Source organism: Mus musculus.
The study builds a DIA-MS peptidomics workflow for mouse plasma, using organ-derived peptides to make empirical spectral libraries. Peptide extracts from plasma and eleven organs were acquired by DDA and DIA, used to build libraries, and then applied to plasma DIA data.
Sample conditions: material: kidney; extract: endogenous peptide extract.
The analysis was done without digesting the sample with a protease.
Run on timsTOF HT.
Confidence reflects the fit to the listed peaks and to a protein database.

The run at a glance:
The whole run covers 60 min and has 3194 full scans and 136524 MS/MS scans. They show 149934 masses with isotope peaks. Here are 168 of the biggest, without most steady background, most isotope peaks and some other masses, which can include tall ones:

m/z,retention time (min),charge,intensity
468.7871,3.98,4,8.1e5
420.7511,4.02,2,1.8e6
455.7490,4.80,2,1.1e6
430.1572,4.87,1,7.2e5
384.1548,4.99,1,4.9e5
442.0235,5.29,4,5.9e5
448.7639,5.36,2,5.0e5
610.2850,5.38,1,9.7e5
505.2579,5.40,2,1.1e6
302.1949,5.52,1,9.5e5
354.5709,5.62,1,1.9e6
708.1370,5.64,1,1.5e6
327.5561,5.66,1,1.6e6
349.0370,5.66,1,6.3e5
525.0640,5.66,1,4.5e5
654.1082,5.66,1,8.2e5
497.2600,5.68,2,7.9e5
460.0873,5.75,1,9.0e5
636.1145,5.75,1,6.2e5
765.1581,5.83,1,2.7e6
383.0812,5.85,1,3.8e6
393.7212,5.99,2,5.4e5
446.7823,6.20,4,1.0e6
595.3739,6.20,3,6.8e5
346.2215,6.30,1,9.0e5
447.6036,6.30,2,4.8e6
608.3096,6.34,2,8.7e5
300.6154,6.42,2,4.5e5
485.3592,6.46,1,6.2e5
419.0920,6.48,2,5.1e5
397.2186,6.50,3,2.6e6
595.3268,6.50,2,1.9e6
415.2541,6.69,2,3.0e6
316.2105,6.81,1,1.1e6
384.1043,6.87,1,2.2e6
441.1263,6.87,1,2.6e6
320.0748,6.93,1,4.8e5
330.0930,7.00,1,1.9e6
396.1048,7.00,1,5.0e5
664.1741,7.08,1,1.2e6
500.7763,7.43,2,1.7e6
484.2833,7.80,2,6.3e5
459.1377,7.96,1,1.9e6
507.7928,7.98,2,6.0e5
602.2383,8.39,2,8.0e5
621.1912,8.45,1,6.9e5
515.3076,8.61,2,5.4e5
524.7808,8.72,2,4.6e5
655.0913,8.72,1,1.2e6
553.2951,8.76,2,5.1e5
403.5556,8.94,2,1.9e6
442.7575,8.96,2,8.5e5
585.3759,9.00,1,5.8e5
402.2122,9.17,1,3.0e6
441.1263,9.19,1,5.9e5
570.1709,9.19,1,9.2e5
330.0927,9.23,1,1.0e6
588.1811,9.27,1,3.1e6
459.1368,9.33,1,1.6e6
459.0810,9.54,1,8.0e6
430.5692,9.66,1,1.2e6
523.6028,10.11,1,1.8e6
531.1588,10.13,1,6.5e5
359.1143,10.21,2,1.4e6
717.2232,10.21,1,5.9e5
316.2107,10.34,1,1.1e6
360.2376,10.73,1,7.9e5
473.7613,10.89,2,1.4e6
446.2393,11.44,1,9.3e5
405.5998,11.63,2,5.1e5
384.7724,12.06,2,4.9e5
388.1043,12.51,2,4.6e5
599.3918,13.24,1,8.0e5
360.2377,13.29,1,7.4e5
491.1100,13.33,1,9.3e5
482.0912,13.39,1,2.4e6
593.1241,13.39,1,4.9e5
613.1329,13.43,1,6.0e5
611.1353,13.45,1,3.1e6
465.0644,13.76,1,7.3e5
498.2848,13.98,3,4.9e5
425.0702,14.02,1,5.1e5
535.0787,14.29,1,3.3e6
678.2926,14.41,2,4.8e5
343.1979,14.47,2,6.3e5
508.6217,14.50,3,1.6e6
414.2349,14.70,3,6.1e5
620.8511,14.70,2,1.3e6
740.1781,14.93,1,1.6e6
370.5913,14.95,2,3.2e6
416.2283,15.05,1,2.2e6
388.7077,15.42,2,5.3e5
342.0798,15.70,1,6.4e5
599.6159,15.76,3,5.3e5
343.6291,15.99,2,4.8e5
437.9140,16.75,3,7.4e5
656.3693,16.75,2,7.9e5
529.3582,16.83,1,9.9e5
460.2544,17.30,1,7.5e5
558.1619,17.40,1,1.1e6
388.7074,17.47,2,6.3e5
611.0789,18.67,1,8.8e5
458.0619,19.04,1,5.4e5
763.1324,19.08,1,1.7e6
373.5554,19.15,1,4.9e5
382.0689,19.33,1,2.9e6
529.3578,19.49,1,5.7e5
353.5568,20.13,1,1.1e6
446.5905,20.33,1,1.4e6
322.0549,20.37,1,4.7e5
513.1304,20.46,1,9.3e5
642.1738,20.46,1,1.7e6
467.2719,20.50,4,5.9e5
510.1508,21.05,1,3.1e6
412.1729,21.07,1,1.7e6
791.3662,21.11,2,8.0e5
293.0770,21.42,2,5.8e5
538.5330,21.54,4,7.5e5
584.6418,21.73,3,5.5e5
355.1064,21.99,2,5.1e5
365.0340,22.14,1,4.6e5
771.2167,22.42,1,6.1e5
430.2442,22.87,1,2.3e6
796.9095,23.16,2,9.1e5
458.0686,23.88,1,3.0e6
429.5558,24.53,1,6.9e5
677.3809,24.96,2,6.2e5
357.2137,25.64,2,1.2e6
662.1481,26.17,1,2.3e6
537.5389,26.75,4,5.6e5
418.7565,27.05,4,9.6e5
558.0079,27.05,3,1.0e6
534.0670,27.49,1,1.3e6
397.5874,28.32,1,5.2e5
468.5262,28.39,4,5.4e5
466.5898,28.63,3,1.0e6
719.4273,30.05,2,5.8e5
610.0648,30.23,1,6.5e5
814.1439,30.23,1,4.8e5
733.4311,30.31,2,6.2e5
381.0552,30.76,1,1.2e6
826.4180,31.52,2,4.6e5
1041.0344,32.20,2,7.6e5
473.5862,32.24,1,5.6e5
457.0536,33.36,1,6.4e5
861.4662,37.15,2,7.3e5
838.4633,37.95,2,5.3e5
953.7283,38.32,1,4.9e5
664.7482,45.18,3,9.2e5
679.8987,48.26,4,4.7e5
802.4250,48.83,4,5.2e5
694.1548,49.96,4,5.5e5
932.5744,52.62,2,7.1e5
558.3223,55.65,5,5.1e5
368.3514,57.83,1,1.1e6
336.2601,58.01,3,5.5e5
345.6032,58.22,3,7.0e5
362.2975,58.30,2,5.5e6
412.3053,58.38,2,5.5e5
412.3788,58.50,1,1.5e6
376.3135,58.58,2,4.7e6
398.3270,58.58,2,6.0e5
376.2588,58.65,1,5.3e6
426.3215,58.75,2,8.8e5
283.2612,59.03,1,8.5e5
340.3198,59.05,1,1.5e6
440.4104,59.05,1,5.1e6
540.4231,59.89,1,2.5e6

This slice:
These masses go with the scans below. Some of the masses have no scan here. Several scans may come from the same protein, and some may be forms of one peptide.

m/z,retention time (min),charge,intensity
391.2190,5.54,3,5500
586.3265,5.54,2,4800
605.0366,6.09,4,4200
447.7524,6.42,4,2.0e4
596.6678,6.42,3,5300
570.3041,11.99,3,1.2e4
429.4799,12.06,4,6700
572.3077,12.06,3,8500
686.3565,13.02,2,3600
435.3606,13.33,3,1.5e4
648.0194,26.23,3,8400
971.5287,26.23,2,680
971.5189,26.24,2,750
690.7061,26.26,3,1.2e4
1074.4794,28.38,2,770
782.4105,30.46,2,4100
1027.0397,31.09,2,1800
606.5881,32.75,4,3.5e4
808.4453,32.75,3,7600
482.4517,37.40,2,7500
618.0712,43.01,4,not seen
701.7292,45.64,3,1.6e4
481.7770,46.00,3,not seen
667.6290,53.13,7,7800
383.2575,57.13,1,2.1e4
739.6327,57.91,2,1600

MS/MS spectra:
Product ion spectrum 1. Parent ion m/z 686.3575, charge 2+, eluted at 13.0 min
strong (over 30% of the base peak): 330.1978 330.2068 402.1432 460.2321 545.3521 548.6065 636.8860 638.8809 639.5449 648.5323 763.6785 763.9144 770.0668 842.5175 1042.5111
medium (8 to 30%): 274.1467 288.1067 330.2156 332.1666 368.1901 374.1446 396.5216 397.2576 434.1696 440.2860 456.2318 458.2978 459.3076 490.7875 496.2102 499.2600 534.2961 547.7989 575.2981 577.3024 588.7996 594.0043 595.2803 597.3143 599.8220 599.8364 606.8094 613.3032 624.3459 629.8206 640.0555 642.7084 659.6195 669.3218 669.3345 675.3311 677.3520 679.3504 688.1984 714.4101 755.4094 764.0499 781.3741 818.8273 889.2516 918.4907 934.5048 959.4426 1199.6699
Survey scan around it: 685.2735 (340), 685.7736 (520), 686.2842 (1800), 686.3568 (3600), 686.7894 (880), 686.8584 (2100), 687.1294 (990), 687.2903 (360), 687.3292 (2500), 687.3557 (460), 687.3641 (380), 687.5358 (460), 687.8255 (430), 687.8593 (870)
What each peak is:
330.21: y3 +PTL
458.30: y4 +K
714.41: y6 +QQ
842.52: y7 +K
599.84: y10 2+ +NNQ
288.11: b2 +[+42.0106]-MN
402.14: b3 +N
1042.51: b8
440.29: y4-H2O
534.30: y9-NH3 2+
374.14: a3
677.35: prec-H2O 2+
Rank 1: [+42.0106]-MNNQKQQKPTL (45%); or none of these (55%)
Protein: eIF5-mimic protein 2 (Bzw1, Q9CQC6), if the peptide is right

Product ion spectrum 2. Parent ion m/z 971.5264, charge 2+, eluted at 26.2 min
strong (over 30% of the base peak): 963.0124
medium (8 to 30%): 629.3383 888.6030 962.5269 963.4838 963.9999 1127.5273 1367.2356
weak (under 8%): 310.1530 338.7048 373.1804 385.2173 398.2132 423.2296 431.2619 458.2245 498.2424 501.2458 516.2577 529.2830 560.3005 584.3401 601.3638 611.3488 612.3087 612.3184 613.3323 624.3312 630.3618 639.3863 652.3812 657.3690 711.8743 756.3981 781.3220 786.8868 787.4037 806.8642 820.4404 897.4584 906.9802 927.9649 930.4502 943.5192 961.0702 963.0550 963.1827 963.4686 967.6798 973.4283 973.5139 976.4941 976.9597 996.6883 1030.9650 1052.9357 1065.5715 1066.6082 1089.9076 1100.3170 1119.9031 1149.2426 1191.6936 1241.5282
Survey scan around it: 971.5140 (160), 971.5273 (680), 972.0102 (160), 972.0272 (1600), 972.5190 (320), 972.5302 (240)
What each peak is:
431.26: y4
560.30: y5 +E
657.37: y12 2+
385.22: b3 +QKQ
516.26: b4 +M
629.34: b5 +I
1066.61: b9
756.40: b13 2+
820.44: b14 2+ +K
498.24: b4-H2O
612.32: b5-NH3
897.46: b16-NH3 2+
962.53: prec-H2O 2+
963.01: prec-NH3 2+
Rank 1: QKQMIPLQVSTQEKNGL (90%)
Protein: Solute carrier family 22 member 6 (Slc22a6, Q8VC69)

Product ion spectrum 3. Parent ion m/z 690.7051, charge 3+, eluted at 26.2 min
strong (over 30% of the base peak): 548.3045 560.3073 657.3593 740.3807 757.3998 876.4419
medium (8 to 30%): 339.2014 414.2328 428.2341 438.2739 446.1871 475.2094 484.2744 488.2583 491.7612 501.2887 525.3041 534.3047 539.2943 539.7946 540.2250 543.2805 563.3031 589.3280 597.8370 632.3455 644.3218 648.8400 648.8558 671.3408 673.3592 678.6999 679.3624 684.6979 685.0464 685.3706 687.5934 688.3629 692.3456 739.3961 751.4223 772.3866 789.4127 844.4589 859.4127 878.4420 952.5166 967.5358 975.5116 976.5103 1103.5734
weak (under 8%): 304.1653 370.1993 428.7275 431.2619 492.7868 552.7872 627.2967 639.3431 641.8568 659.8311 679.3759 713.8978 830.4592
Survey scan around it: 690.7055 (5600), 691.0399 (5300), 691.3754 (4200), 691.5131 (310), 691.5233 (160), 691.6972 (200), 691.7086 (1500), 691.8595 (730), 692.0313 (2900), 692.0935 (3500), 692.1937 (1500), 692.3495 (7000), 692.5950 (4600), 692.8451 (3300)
Relative to scan 2, this peptide measures about 128.06 Da heavier. Recurring here: scan 2's y4, y5 and y12 2+. Moved by the same mass: scan 2's b4 to 644.32 (b5 here), b5 to 757.40 (b6 here).
What each peak is:
431.26: y4
560.31: y5 +E
688.36: y6 +Q
789.41: y7 +T
876.44: y8 +S
975.51: y9 +V
488.26: y9 2+
1103.57: y10 +Q
657.36: y12 2+ +PL
713.90: y13 2+ +I
644.32: b5
757.40: b6 +I
967.54: b8 +PL
484.27: b8 2+
548.30: b9 2+ +Q
597.84: b10 2+ +V
414.23: y4-NH3
543.28: y5-NH3
671.34: y6-NH3
772.39: y7-NH3
859.41: y8-NH3
648.84: y12-NH3 2+
627.30: b5-NH3
739.40: b6-H2O
740.38: b6-NH3
370.20: b6-H2O 2+
539.29: b9-H2O 2+
539.79: b9-NH3 2+
589.33: b10-NH3 2+
632.35: b11-H2O 2+
684.70: prec-H2O 3+
339.20: internal-PLQ
438.27: internal-PLQV
446.19: internal-STQE
501.29: internal-KQMI
525.30: internal-PLQVS
976.51: y9 isotope
Rank 1: QQKQMIPLQVSTQEKNGL (99%)
Protein: Solute carrier family 22 member 6 (Slc22a6, Q8VC69)

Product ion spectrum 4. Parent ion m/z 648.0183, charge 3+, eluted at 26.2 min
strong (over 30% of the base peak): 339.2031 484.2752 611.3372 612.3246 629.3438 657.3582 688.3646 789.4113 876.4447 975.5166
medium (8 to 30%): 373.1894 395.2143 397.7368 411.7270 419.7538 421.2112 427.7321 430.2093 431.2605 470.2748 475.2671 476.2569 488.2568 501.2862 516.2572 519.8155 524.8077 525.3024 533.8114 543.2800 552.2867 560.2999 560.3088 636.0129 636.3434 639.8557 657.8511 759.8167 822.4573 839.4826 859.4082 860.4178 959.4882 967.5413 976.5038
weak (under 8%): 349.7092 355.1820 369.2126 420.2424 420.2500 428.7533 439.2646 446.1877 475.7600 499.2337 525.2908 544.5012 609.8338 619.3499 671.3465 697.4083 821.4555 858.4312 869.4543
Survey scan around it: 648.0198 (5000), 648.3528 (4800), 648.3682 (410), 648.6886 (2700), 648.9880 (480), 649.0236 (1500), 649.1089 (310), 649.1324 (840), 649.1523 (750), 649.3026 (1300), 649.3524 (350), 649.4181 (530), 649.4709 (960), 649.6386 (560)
Same neutral mass as scan 2, at another charge and at about the same time. Recurring here: that scan's b4, b5, y4, y5 and y12 2+.
What each peak is:
431.26: y4
560.30: y5 +E
688.36: y6 +Q
789.41: y7 +T
395.21: y7 2+
876.44: y8 +S
975.52: y9 +V
488.26: y9 2+
552.29: y10 2+ +Q
657.36: y12 2+ +PL
516.26: b4
629.34: b5 +I
839.48: b7 +PL
420.24: b7 2+
967.54: b8 +Q
484.28: b8 2+
533.81: b9 2+ +V
543.28: y5-NH3
671.35: y6-NH3
858.43: y8-H2O
859.41: y8-NH3
430.21: y8-NH3 2+
499.23: b4-NH3
611.34: b5-H2O
612.32: b5-NH3
355.18: b6-NH3 2+
821.46: b7-H2O
822.46: b7-NH3
411.73: b7-NH3 2+
475.27: b8-H2O 2+
475.76: b8-NH3 2+
524.81: b9-H2O 2+
525.29: b9-NH3 2+
339.20: internal-PLQ
373.19: internal-QMI
446.19: internal-STQE
501.29: internal-KQMI
525.30: internal-PLQVS
Rank 1: QKQMIPLQVSTQEKNGL (99%)
Protein: Solute carrier family 22 member 6 (Slc22a6, Q8VC69)

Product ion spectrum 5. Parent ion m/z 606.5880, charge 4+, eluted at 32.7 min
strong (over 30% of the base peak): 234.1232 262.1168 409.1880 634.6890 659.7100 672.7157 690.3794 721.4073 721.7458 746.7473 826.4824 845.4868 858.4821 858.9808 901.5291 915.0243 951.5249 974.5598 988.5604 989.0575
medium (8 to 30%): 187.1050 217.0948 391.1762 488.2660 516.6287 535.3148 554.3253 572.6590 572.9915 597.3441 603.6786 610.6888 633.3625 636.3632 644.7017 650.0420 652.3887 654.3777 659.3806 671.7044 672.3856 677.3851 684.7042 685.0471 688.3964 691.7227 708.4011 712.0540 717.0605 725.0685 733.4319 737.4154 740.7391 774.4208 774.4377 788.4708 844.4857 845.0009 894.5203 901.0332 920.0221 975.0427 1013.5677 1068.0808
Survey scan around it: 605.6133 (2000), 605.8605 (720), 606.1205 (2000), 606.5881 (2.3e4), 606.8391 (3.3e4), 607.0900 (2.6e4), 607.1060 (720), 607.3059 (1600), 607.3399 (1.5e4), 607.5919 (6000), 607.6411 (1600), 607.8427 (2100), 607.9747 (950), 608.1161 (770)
What each peak is:
187.11: y2 +PA
894.52: y17 2+
951.52: y18 2+ +N
634.69: y18 3+
672.39: y19 3+ +I
721.41: y20 3+ +F
262.12: b2 +NF
409.19: b3 +F
845.49: b14 2+
690.38: b18 3+
391.18: b3-H2O
234.12: a2
672.72: y19 3+ isotope
721.75: y20 3+ isotope
Rank 1: NFFINHLLPRALRPGQHGPAPA (90%)
Protein: 11-beta-hydroxysteroid dehydrogenase type 2 (Hsd11b2, P51661)

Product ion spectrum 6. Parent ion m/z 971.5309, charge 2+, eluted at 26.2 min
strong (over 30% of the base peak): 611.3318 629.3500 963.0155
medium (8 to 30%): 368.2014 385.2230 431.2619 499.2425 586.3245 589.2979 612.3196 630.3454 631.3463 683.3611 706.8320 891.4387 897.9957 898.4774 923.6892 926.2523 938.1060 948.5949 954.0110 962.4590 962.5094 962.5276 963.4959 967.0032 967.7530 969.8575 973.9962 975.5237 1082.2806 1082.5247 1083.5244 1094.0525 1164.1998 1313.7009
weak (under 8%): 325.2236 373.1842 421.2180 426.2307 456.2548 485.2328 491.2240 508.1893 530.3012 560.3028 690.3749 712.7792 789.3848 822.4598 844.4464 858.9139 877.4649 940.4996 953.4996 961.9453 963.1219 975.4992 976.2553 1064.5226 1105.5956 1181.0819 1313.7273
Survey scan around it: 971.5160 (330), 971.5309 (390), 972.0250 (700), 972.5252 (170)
Same precursor as scan 2 and at about the same time. Shared peaks include that scan's b3, b5, y4 and y5.
What each peak is:
431.26: y4
560.30: y5 +E
975.50: y9
1313.70: y12 +PLQ
385.22: b3 +QKQ
629.35: b5 +MI
877.46: b15 2+
898.48: y16-H2O 2+
499.24: b4-NH3
611.33: b5-H2O
612.32: b5-NH3
822.46: b7-NH3
683.36: b12-NH3 2+
962.53: prec-H2O 2+
963.02: prec-NH3 2+
Rank 1: QKQMIPLQVSTQEKNGL (90%)
Protein: Solute carrier family 22 member 6 (Slc22a6, Q8VC69)

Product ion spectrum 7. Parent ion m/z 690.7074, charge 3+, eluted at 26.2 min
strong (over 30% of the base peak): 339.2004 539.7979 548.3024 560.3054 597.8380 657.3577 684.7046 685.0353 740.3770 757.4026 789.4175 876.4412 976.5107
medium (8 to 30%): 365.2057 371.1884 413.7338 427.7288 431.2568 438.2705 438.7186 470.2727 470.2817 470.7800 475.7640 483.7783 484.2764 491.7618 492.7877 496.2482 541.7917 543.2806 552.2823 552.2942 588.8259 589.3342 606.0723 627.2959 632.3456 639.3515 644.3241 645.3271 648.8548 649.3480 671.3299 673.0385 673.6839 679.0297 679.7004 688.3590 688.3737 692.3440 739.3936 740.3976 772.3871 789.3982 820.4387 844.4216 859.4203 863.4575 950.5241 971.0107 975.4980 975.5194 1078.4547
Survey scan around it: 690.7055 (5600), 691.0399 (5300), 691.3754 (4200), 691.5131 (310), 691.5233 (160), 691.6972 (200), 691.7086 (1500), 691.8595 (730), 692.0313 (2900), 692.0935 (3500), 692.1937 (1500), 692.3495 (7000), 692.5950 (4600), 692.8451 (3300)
The same precursor as scan 3 and at about the same time. Shared peaks include scan 3's b10 2+, y4, y5, y6, y7, y8, y9 and y12 2+.
What each peak is:
431.26: y4
560.31: y5 +E
688.36: y6 +Q
789.42: y7 +T
876.44: y8 +S
438.72: y8 2+
975.52: y9 +V
552.28: y10 2+ +Q
657.36: y12 2+ +PL
644.32: b5
757.40: b6 +I
427.73: b7 2+ +P
484.28: b8 2+ +L
548.30: b9 2+ +Q
597.84: b10 2+ +V
820.44: b14 2+
543.28: y5-NH3
671.33: y6-NH3
772.39: y7-NH3
859.42: y8-NH3
648.85: y12-NH3 2+
496.25: b4-NH3
627.30: b5-NH3
739.39: b6-H2O
740.38: b6-NH3
950.52: b8-NH3
475.76: b8-NH3 2+
539.80: b9-NH3 2+
588.83: b10-H2O 2+
589.33: b10-NH3 2+
632.35: b11-H2O 2+
684.70: prec-H2O 3+
685.04: prec-NH3 3+
339.20: internal-PLQ
438.27: internal-PLQV
Rank 1: QQKQMIPLQVSTQEKNGL (99%)
Protein: Solute carrier family 22 member 6 (Slc22a6, Q8VC69)

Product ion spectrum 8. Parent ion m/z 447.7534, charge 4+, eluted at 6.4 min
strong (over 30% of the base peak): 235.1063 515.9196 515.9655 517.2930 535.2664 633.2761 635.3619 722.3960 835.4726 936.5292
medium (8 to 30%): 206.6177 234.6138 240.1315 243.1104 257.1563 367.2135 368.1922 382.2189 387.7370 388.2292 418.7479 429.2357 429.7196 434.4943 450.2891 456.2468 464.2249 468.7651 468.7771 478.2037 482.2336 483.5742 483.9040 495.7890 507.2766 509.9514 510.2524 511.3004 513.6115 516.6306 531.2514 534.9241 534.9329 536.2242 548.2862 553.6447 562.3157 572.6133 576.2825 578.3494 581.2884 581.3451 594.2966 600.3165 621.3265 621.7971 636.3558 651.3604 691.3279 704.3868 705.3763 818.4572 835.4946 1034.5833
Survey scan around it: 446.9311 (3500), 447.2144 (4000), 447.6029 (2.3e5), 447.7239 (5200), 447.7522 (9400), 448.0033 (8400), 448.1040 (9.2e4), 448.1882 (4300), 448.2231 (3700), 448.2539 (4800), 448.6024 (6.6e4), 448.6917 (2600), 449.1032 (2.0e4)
What each peak is:
450.29: y3 +RFK
578.35: y4 +Q
635.36: y5 +G
722.40: y6 +S
835.47: y7 +L
936.53: y8 +T
468.77: y8 2+
517.29: y9 2+ +P
581.35: y10 2+ +K
515.97: y13 3+ +KQQ
243.11: b2 +NQ
704.39: y6-H2O
705.38: y6-NH3
818.46: y7-NH3
636.36: y11-H2O 2+
482.23: b4-NH3
456.25: internal-PTLSG
Rank 1: NQKQQKPTLSGQRFK (99%)
Protein: eIF5-mimic protein 2 (Bzw1, Q9CQC6)

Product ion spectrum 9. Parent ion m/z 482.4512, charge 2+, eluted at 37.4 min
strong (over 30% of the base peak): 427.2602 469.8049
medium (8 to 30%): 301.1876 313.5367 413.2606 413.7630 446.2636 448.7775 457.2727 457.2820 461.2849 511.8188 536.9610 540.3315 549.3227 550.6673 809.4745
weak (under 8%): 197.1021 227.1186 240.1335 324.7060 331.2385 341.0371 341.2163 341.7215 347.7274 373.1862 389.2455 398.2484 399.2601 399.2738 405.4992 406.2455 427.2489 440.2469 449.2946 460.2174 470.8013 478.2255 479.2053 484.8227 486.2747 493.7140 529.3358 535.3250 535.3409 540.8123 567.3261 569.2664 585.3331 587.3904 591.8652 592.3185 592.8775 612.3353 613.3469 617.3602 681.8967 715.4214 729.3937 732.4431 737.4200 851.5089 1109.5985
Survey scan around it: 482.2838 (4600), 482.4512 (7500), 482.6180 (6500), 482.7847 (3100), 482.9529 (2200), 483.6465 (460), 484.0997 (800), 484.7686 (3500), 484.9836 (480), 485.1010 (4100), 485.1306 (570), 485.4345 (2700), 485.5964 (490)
What each peak is: no assignments
Rank 1: not identified

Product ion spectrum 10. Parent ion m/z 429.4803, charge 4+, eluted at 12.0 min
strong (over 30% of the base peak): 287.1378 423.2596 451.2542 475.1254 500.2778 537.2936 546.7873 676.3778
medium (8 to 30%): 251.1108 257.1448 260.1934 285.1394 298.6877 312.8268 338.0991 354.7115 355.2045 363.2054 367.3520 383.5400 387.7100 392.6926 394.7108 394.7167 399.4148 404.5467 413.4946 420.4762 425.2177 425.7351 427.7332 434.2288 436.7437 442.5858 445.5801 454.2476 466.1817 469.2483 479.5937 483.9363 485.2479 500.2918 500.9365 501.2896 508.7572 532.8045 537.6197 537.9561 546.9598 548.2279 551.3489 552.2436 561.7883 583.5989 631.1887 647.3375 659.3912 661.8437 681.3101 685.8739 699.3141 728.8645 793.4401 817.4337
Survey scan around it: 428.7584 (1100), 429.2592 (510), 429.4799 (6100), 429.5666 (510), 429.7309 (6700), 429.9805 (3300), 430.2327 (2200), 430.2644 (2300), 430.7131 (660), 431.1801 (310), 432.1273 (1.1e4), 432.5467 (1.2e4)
What each peak is:
260.19: y2 +IK
423.26: y3 +Y
551.35: y4 +K
676.38: y10 2+
451.25: y10 3+
500.28: y11 3+ +F
251.11: b4 2+
793.44: y6-H2O
425.22: prec-NH3 4+
552.24: internal-MEKY
Rank 1: SEFHKKFMEKYIK (95%)
Protein: Spliceosome-associated protein CWC15 homolog (Cwc15, Q9JHS9)

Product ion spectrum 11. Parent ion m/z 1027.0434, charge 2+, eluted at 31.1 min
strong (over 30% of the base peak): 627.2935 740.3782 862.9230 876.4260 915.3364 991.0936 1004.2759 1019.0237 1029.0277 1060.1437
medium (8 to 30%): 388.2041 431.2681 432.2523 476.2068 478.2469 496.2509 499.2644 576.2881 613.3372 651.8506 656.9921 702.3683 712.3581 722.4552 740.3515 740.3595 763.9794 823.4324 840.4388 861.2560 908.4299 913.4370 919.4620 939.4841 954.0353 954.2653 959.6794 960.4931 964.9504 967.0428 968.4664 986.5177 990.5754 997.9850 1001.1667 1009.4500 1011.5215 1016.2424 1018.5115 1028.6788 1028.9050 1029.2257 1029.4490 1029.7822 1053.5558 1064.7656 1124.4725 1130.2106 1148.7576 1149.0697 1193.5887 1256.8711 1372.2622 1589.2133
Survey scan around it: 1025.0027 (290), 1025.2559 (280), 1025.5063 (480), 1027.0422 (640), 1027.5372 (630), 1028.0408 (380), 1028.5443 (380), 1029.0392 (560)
Compared with scan 3, this peptide measures about 17.02 Da lighter. The peaks in common include that scan's y4 and y8. Moved by the same mass: that scan's b5 to 627.29, b6 to 740.38.
What each peak is:
431.27: y4
876.43: y8
496.25: b4
627.29: b5 +M
740.38: b6 +I
478.25: b4-H2O
1018.51: prec-NH3 2+
Rank 1: [-17.0265]-QQKQMIPLQVSTQEKNGL (90%)
Protein: Solute carrier family 22 member 6 (Slc22a6, Q8VC69)

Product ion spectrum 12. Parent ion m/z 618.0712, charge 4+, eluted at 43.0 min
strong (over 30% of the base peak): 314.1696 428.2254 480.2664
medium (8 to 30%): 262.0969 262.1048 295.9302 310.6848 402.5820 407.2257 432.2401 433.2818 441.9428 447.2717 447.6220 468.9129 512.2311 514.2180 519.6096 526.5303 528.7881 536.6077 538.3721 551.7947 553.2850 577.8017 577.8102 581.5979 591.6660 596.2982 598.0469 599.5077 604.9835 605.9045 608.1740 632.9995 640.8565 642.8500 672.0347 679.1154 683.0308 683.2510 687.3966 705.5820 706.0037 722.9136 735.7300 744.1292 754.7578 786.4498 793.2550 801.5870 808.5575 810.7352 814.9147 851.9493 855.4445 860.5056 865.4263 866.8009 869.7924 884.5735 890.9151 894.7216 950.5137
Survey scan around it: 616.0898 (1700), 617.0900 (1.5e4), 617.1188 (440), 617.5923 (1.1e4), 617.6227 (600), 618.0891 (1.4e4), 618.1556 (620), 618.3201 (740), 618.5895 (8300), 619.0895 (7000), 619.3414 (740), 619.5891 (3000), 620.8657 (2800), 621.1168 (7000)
What each peak is:
407.23: y4
865.43: y15 2+
480.27: b4
314.17: b5 2+ +F
855.44: b7 +LD
428.23: b7 2+
577.81: b9 2+ +WI
Rank 1: RVSHFLDWIQSHIGEEKGLAF (90%)
Protein: Urokinase-type plasminogen activator (Plau, P06869)

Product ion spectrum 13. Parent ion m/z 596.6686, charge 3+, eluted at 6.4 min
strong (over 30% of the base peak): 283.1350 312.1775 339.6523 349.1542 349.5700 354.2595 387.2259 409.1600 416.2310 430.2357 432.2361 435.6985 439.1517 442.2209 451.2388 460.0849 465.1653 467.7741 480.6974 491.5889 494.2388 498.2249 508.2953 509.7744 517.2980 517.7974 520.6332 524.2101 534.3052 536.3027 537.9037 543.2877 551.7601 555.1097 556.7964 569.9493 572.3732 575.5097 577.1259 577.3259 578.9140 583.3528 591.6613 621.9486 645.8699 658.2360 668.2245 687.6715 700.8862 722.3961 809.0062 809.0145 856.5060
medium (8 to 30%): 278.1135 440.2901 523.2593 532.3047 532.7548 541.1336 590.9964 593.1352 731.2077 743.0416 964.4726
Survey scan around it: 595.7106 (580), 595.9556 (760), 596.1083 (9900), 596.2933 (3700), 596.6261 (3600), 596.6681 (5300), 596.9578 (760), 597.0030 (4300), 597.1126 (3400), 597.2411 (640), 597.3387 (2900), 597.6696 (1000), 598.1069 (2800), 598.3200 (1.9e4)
What each peak is:
722.40: y6
517.30: y9 2+ +PTL
577.33: b10 2+
508.30: y9-H2O 2+
700.89: y12-NH3 2+
591.00: prec-NH3 3+
517.80: y9 2+ isotope
Rank 1: NQKQQKPTLSGQRFK (60%); or none of these (40%)
Protein: eIF5-mimic protein 2 (Bzw1, Q9CQC6), if the peptide is right

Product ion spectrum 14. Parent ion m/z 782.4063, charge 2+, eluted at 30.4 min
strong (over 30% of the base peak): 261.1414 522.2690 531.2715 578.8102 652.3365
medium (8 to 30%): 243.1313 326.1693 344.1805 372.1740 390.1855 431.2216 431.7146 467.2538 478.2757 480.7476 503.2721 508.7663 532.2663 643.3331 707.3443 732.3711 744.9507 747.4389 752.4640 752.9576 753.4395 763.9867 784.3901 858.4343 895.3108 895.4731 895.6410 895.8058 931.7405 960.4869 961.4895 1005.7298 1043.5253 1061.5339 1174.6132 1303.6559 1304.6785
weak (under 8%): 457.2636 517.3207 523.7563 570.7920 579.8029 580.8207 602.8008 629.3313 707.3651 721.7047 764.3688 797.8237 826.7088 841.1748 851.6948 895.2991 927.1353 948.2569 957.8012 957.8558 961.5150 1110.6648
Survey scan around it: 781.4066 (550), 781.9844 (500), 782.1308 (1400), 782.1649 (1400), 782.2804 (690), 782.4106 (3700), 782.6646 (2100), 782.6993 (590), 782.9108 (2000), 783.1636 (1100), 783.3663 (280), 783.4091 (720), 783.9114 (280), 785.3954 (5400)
What each peak is:
261.14: y2 +LE
390.19: y3 +E
503.27: y4 +I
478.28: b4
707.34: b6 +ND
764.37: b7 +G
960.49: b9 +PV
480.75: b9 2+
1061.53: b10 +T
531.27: b10 2+
1174.61: b11 +I
1303.66: b12 +E
652.34: b12 2+
243.13: y2-H2O
372.17: y3-H2O
1043.53: b10-H2O
522.27: b10-H2O 2+
578.81: b11-H2O 2+
643.33: b12-H2O 2+
326.17: internal-TIE-H2O
344.18: internal-TIE
457.26: internal-TIEL
961.49: b9 isotope
Rank 1: VHIQNDGPVTIELE (99%)
Protein: D-aminoacyl-tRNA deacylase 1 (Dtd1, Q9DD18)

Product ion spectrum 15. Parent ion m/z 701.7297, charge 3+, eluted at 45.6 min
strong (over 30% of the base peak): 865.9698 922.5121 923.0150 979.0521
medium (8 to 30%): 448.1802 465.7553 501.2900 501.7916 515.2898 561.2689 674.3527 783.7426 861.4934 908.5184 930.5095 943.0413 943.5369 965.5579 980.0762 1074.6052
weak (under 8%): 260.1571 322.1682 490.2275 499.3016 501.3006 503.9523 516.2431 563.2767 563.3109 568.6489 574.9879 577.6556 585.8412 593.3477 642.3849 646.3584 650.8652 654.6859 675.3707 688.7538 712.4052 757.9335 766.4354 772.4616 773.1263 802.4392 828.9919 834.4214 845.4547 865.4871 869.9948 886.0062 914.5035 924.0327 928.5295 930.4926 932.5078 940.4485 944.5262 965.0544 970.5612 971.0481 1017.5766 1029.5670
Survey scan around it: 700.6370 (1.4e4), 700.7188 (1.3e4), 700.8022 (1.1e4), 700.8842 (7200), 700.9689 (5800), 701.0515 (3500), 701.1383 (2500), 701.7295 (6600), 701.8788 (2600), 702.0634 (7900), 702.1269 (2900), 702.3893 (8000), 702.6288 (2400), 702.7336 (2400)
What each peak is:
260.16: y2 +IQ
501.30: y4 +QL
861.49: y7 +GRF
1017.58: y9 +GV
1074.61: y10 +G
886.01: y16 2+
943.04: y17 2+ +N
448.18: b4
561.27: b5 +L
674.35: b6 +L
802.44: b7 +K
930.51: b8 +Q
465.76: b8 2+
1029.57: b9 +V
515.29: b9 2+
865.97: b16 2+
922.51: b17 2+ +L
979.05: b18 2+ +I
943.54: y8-NH3
563.31: b11-H2O 2+
646.36: a6
490.23: internal-FNDL
923.02: b17 2+ isotope
Rank 1: AFNDLLKQVGGVGRFQLIQ (99%)
Protein: Solute carrier family 22 member 6 (Slc22a6, Q8VC69)

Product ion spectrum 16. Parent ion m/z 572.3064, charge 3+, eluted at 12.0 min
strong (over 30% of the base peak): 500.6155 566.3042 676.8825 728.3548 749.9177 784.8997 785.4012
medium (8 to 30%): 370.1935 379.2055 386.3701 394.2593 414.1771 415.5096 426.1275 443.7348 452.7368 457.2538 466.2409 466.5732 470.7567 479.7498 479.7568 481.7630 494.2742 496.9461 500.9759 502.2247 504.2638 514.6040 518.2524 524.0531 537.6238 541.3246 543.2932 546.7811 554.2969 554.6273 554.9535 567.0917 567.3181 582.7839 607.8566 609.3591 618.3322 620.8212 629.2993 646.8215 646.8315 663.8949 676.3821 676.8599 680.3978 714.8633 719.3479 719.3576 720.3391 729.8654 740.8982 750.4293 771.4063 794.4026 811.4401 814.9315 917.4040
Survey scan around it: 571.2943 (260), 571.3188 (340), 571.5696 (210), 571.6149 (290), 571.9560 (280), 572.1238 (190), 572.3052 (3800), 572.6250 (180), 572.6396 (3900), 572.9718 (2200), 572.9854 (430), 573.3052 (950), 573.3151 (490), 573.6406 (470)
What each peak is:
680.40: y5
811.44: y6 +M
479.76: y7 2+ +F
607.86: y9 2+ +KK
676.38: y10 2+ +H
749.92: y11 2+ +F
543.29: y12 3+ +E
629.30: b5
379.21: b6 2+ +K
452.74: b7 2+ +F
518.25: b8 2+ +M
582.78: b9 2+ +E
646.82: b10 2+ +K
728.35: b11 2+ +Y
784.90: b12 2+ +I
794.40: y6-NH3
470.76: y7-H2O 2+
740.90: y11-H2O 2+
370.19: b6-H2O 2+
443.73: b7-H2O 2+
719.36: b11-H2O 2+
566.30: prec-H2O 3+
394.26: internal-HKK
414.18: internal-EFH
541.32: internal-FHKK
785.40: b12 2+ isotope
Rank 1: SEFHKKFMEKYIK (99%)
Protein: Spliceosome-associated protein CWC15 homolog (Cwc15, Q9JHS9)

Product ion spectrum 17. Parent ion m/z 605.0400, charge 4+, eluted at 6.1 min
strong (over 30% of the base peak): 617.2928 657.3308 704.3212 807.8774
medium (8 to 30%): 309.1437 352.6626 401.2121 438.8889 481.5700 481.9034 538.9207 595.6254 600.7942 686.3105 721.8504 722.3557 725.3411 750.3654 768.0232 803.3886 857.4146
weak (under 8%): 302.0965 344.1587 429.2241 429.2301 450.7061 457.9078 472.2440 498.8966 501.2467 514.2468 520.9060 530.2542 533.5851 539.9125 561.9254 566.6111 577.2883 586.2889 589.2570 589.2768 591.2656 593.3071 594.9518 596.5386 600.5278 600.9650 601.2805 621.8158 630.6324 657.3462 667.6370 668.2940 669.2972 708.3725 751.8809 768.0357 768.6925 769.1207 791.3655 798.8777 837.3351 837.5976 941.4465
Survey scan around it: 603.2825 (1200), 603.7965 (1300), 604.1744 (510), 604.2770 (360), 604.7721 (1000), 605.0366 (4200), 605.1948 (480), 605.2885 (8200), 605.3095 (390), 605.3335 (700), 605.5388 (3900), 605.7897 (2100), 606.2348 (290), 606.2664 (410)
What each peak is:
401.21: y3 +REP
530.25: y4 +E
617.29: y5 +S
309.14: y5 2+
704.32: y6 +S
352.66: y6 2+
803.39: y7 +V
593.31: b11 2+
621.82: b12 2+ +G
657.33: b13 2+ +A
721.85: b14 2+ +E
481.57: b14 3+
750.37: b15 2+ +G
807.88: b16 2+ +D
538.92: b16 3+
857.41: b17 2+ +V
600.97: b18 3+ +S
768.02: b22 3+
686.31: y6-H2O
450.71: y8-H2O 2+
798.88: b16-H2O 2+
600.53: prec-H2O 4+
302.10: internal-EGD
722.36: b14 2+ isotope
Rank 1: APRKEDRSASSGAEGDVSSEREP (99%)
Protein: D-aminoacyl-tRNA deacylase 1 (Dtd1, Q9DD18)

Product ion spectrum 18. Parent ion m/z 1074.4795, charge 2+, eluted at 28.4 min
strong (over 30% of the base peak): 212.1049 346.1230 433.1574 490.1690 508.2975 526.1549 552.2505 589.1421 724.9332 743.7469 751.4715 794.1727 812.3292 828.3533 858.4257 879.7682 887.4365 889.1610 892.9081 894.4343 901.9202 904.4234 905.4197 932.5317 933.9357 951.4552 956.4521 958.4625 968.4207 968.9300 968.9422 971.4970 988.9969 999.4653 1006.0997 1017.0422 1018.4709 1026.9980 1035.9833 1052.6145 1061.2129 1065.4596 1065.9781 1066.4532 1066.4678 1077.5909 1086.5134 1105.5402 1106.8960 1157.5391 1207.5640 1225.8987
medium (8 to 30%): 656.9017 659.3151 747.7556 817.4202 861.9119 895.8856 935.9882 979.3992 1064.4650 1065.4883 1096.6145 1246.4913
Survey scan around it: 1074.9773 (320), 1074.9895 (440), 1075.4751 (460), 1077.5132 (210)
What each peak is:
346.12: y3 +PDD
433.16: y4 +S
1086.51: y10
1157.54: y11 +A
904.42: y16 2+
968.42: y18 2+ +AG
552.25: b6
828.35: b8 +FE
901.92: b17 2+
895.89: y16-NH3 2+
892.91: b17-H2O 2+
999.47: b19-NH3 2+
1065.49: prec-H2O 2+
1065.98: prec-NH3 2+
968.93: y18 2+ isotope
Rank 1: DPAGPNFEYAEAPSRLSPDD (90%)
Protein: Lipoprotein lipase (Lpl, P11152)

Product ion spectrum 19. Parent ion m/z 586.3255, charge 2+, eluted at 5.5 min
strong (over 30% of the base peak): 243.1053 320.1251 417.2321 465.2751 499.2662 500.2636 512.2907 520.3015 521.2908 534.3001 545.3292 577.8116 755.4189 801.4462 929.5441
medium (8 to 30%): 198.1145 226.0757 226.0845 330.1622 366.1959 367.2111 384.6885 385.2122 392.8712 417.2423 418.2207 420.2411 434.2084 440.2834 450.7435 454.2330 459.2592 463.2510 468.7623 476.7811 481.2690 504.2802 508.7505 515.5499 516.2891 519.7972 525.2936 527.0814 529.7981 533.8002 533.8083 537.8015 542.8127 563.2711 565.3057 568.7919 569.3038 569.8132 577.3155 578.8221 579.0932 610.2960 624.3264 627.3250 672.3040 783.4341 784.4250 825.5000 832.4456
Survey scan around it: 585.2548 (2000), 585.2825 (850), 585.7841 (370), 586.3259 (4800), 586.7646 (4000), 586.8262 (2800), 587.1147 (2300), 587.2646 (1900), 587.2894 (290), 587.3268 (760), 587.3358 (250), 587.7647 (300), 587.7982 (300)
What each peak is:
417.23: y4
545.33: y5 +K
801.45: y7 +QQ
929.54: y8 +K
465.28: y8 2+
243.11: b2 +NQ
499.27: b4 +KQ
627.33: b5 +Q
755.42: b6 +K
533.80: b9 2+ +PTL
783.43: y7-H2O
784.43: y7-NH3
520.30: y9-H2O 2+
226.08: b2-NH3
610.30: b5-NH3
418.22: b7-NH3 2+
525.29: b9-NH3 2+
577.32: prec-H2O 2+
577.81: prec-NH3 2+
440.28: internal-KPTL
Rank 1: NQKQQKPTLS (99%)
Protein: eIF5-mimic protein 2 (Bzw1, Q9CQC6)

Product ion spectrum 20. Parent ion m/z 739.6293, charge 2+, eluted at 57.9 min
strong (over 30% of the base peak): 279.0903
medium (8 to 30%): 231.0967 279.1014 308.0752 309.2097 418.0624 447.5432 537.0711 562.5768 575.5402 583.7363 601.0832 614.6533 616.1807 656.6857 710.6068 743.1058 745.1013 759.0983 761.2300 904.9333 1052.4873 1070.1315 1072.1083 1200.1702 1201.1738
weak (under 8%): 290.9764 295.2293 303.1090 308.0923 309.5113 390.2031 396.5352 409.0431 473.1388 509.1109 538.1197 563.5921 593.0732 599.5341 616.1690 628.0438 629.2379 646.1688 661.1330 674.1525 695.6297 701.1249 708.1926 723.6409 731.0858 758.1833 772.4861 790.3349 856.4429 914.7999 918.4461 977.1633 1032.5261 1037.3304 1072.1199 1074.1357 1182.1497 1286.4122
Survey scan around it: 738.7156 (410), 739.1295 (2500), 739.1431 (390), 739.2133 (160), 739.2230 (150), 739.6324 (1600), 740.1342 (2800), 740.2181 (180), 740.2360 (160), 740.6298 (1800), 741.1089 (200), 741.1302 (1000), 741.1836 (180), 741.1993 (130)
What each peak is: no assignments
Rank 1: unassigned

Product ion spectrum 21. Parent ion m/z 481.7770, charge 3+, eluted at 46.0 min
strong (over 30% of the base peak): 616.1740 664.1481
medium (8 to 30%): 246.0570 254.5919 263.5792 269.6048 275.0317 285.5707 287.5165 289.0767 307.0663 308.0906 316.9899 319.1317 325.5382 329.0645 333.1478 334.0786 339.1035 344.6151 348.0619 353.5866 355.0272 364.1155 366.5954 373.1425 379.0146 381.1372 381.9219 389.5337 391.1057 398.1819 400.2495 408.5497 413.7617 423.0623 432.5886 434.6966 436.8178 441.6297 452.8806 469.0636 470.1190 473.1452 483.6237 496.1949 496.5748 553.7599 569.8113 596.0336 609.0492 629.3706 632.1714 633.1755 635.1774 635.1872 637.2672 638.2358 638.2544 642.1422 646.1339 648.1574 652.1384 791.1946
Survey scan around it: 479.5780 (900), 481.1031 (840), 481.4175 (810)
What each peak is: no assignments
Rank 1: none found

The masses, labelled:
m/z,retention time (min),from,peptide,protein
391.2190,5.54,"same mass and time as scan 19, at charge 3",NQKQQKPTLS,Bzw1
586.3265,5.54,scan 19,NQKQQKPTLS,Bzw1
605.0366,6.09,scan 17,APRKEDRSASSGAEGDVSSEREP,Dtd1
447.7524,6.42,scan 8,NQKQQKPTLSGQRFK,Bzw1
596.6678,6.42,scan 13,NQKQQKPTLSGQRFK (uncertain),"Bzw1, if the peptide is right"
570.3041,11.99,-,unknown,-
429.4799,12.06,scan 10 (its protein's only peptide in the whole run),SEFHKKFMEKYIK,Cwc15 (rests on one peptide)
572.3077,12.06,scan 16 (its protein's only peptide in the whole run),SEFHKKFMEKYIK,Cwc15 (rests on one peptide)
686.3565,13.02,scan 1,[+42.0106]-MNNQKQQKPTL (only a guess),"Bzw1, if the peptide is right"
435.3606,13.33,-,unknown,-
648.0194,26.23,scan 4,QKQMIPLQVSTQEKNGL,Slc22a6
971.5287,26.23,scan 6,QKQMIPLQVSTQEKNGL,Slc22a6
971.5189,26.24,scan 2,QKQMIPLQVSTQEKNGL,Slc22a6
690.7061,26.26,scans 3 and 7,QQKQMIPLQVSTQEKNGL,Slc22a6
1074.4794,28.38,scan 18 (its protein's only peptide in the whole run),DPAGPNFEYAEAPSRLSPDD,Lpl (rests on one peptide)
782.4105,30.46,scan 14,VHIQNDGPVTIELE,Dtd1
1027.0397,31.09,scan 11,[-17.0265]-QQKQMIPLQVSTQEKNGL,Slc22a6
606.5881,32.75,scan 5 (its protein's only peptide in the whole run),NFFINHLLPRALRPGQHGPAPA,Hsd11b2 (rests on one peptide)
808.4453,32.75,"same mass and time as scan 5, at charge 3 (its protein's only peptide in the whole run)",NFFINHLLPRALRPGQHGPAPA,Hsd11b2 (rests on one peptide)
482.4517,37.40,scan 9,unknown,-
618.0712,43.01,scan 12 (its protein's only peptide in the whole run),RVSHFLDWIQSHIGEEKGLAF,Plau (rests on one peptide)
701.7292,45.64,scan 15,AFNDLLKQVGGVGRFQLIQ,Slc22a6
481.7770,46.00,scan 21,unknown,-
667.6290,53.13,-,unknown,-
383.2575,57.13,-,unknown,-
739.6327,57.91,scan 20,unknown,-

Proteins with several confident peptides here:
- Scans 2, 3, 4, 6, 7, 11 and 15: 3 peptides of Solute carrier family 22 member 6 (Slc22a6, Q8VC69). These scans cover residues 2-20 and 528-545 of its 545 residues.
- Scans 8 and 19: 2 peptides of eIF5-mimic protein 2 (Bzw1, Q9CQC6). These scans cover residues 3-17 of its 419 residues. Scans 1 and 13 may belong here too.
- Scans 14 and 17: 2 peptides of D-aminoacyl-tRNA deacylase 1 (Dtd1, Q9DD18). These scans cover residues 133-146 and 187-209 of its 209 residues.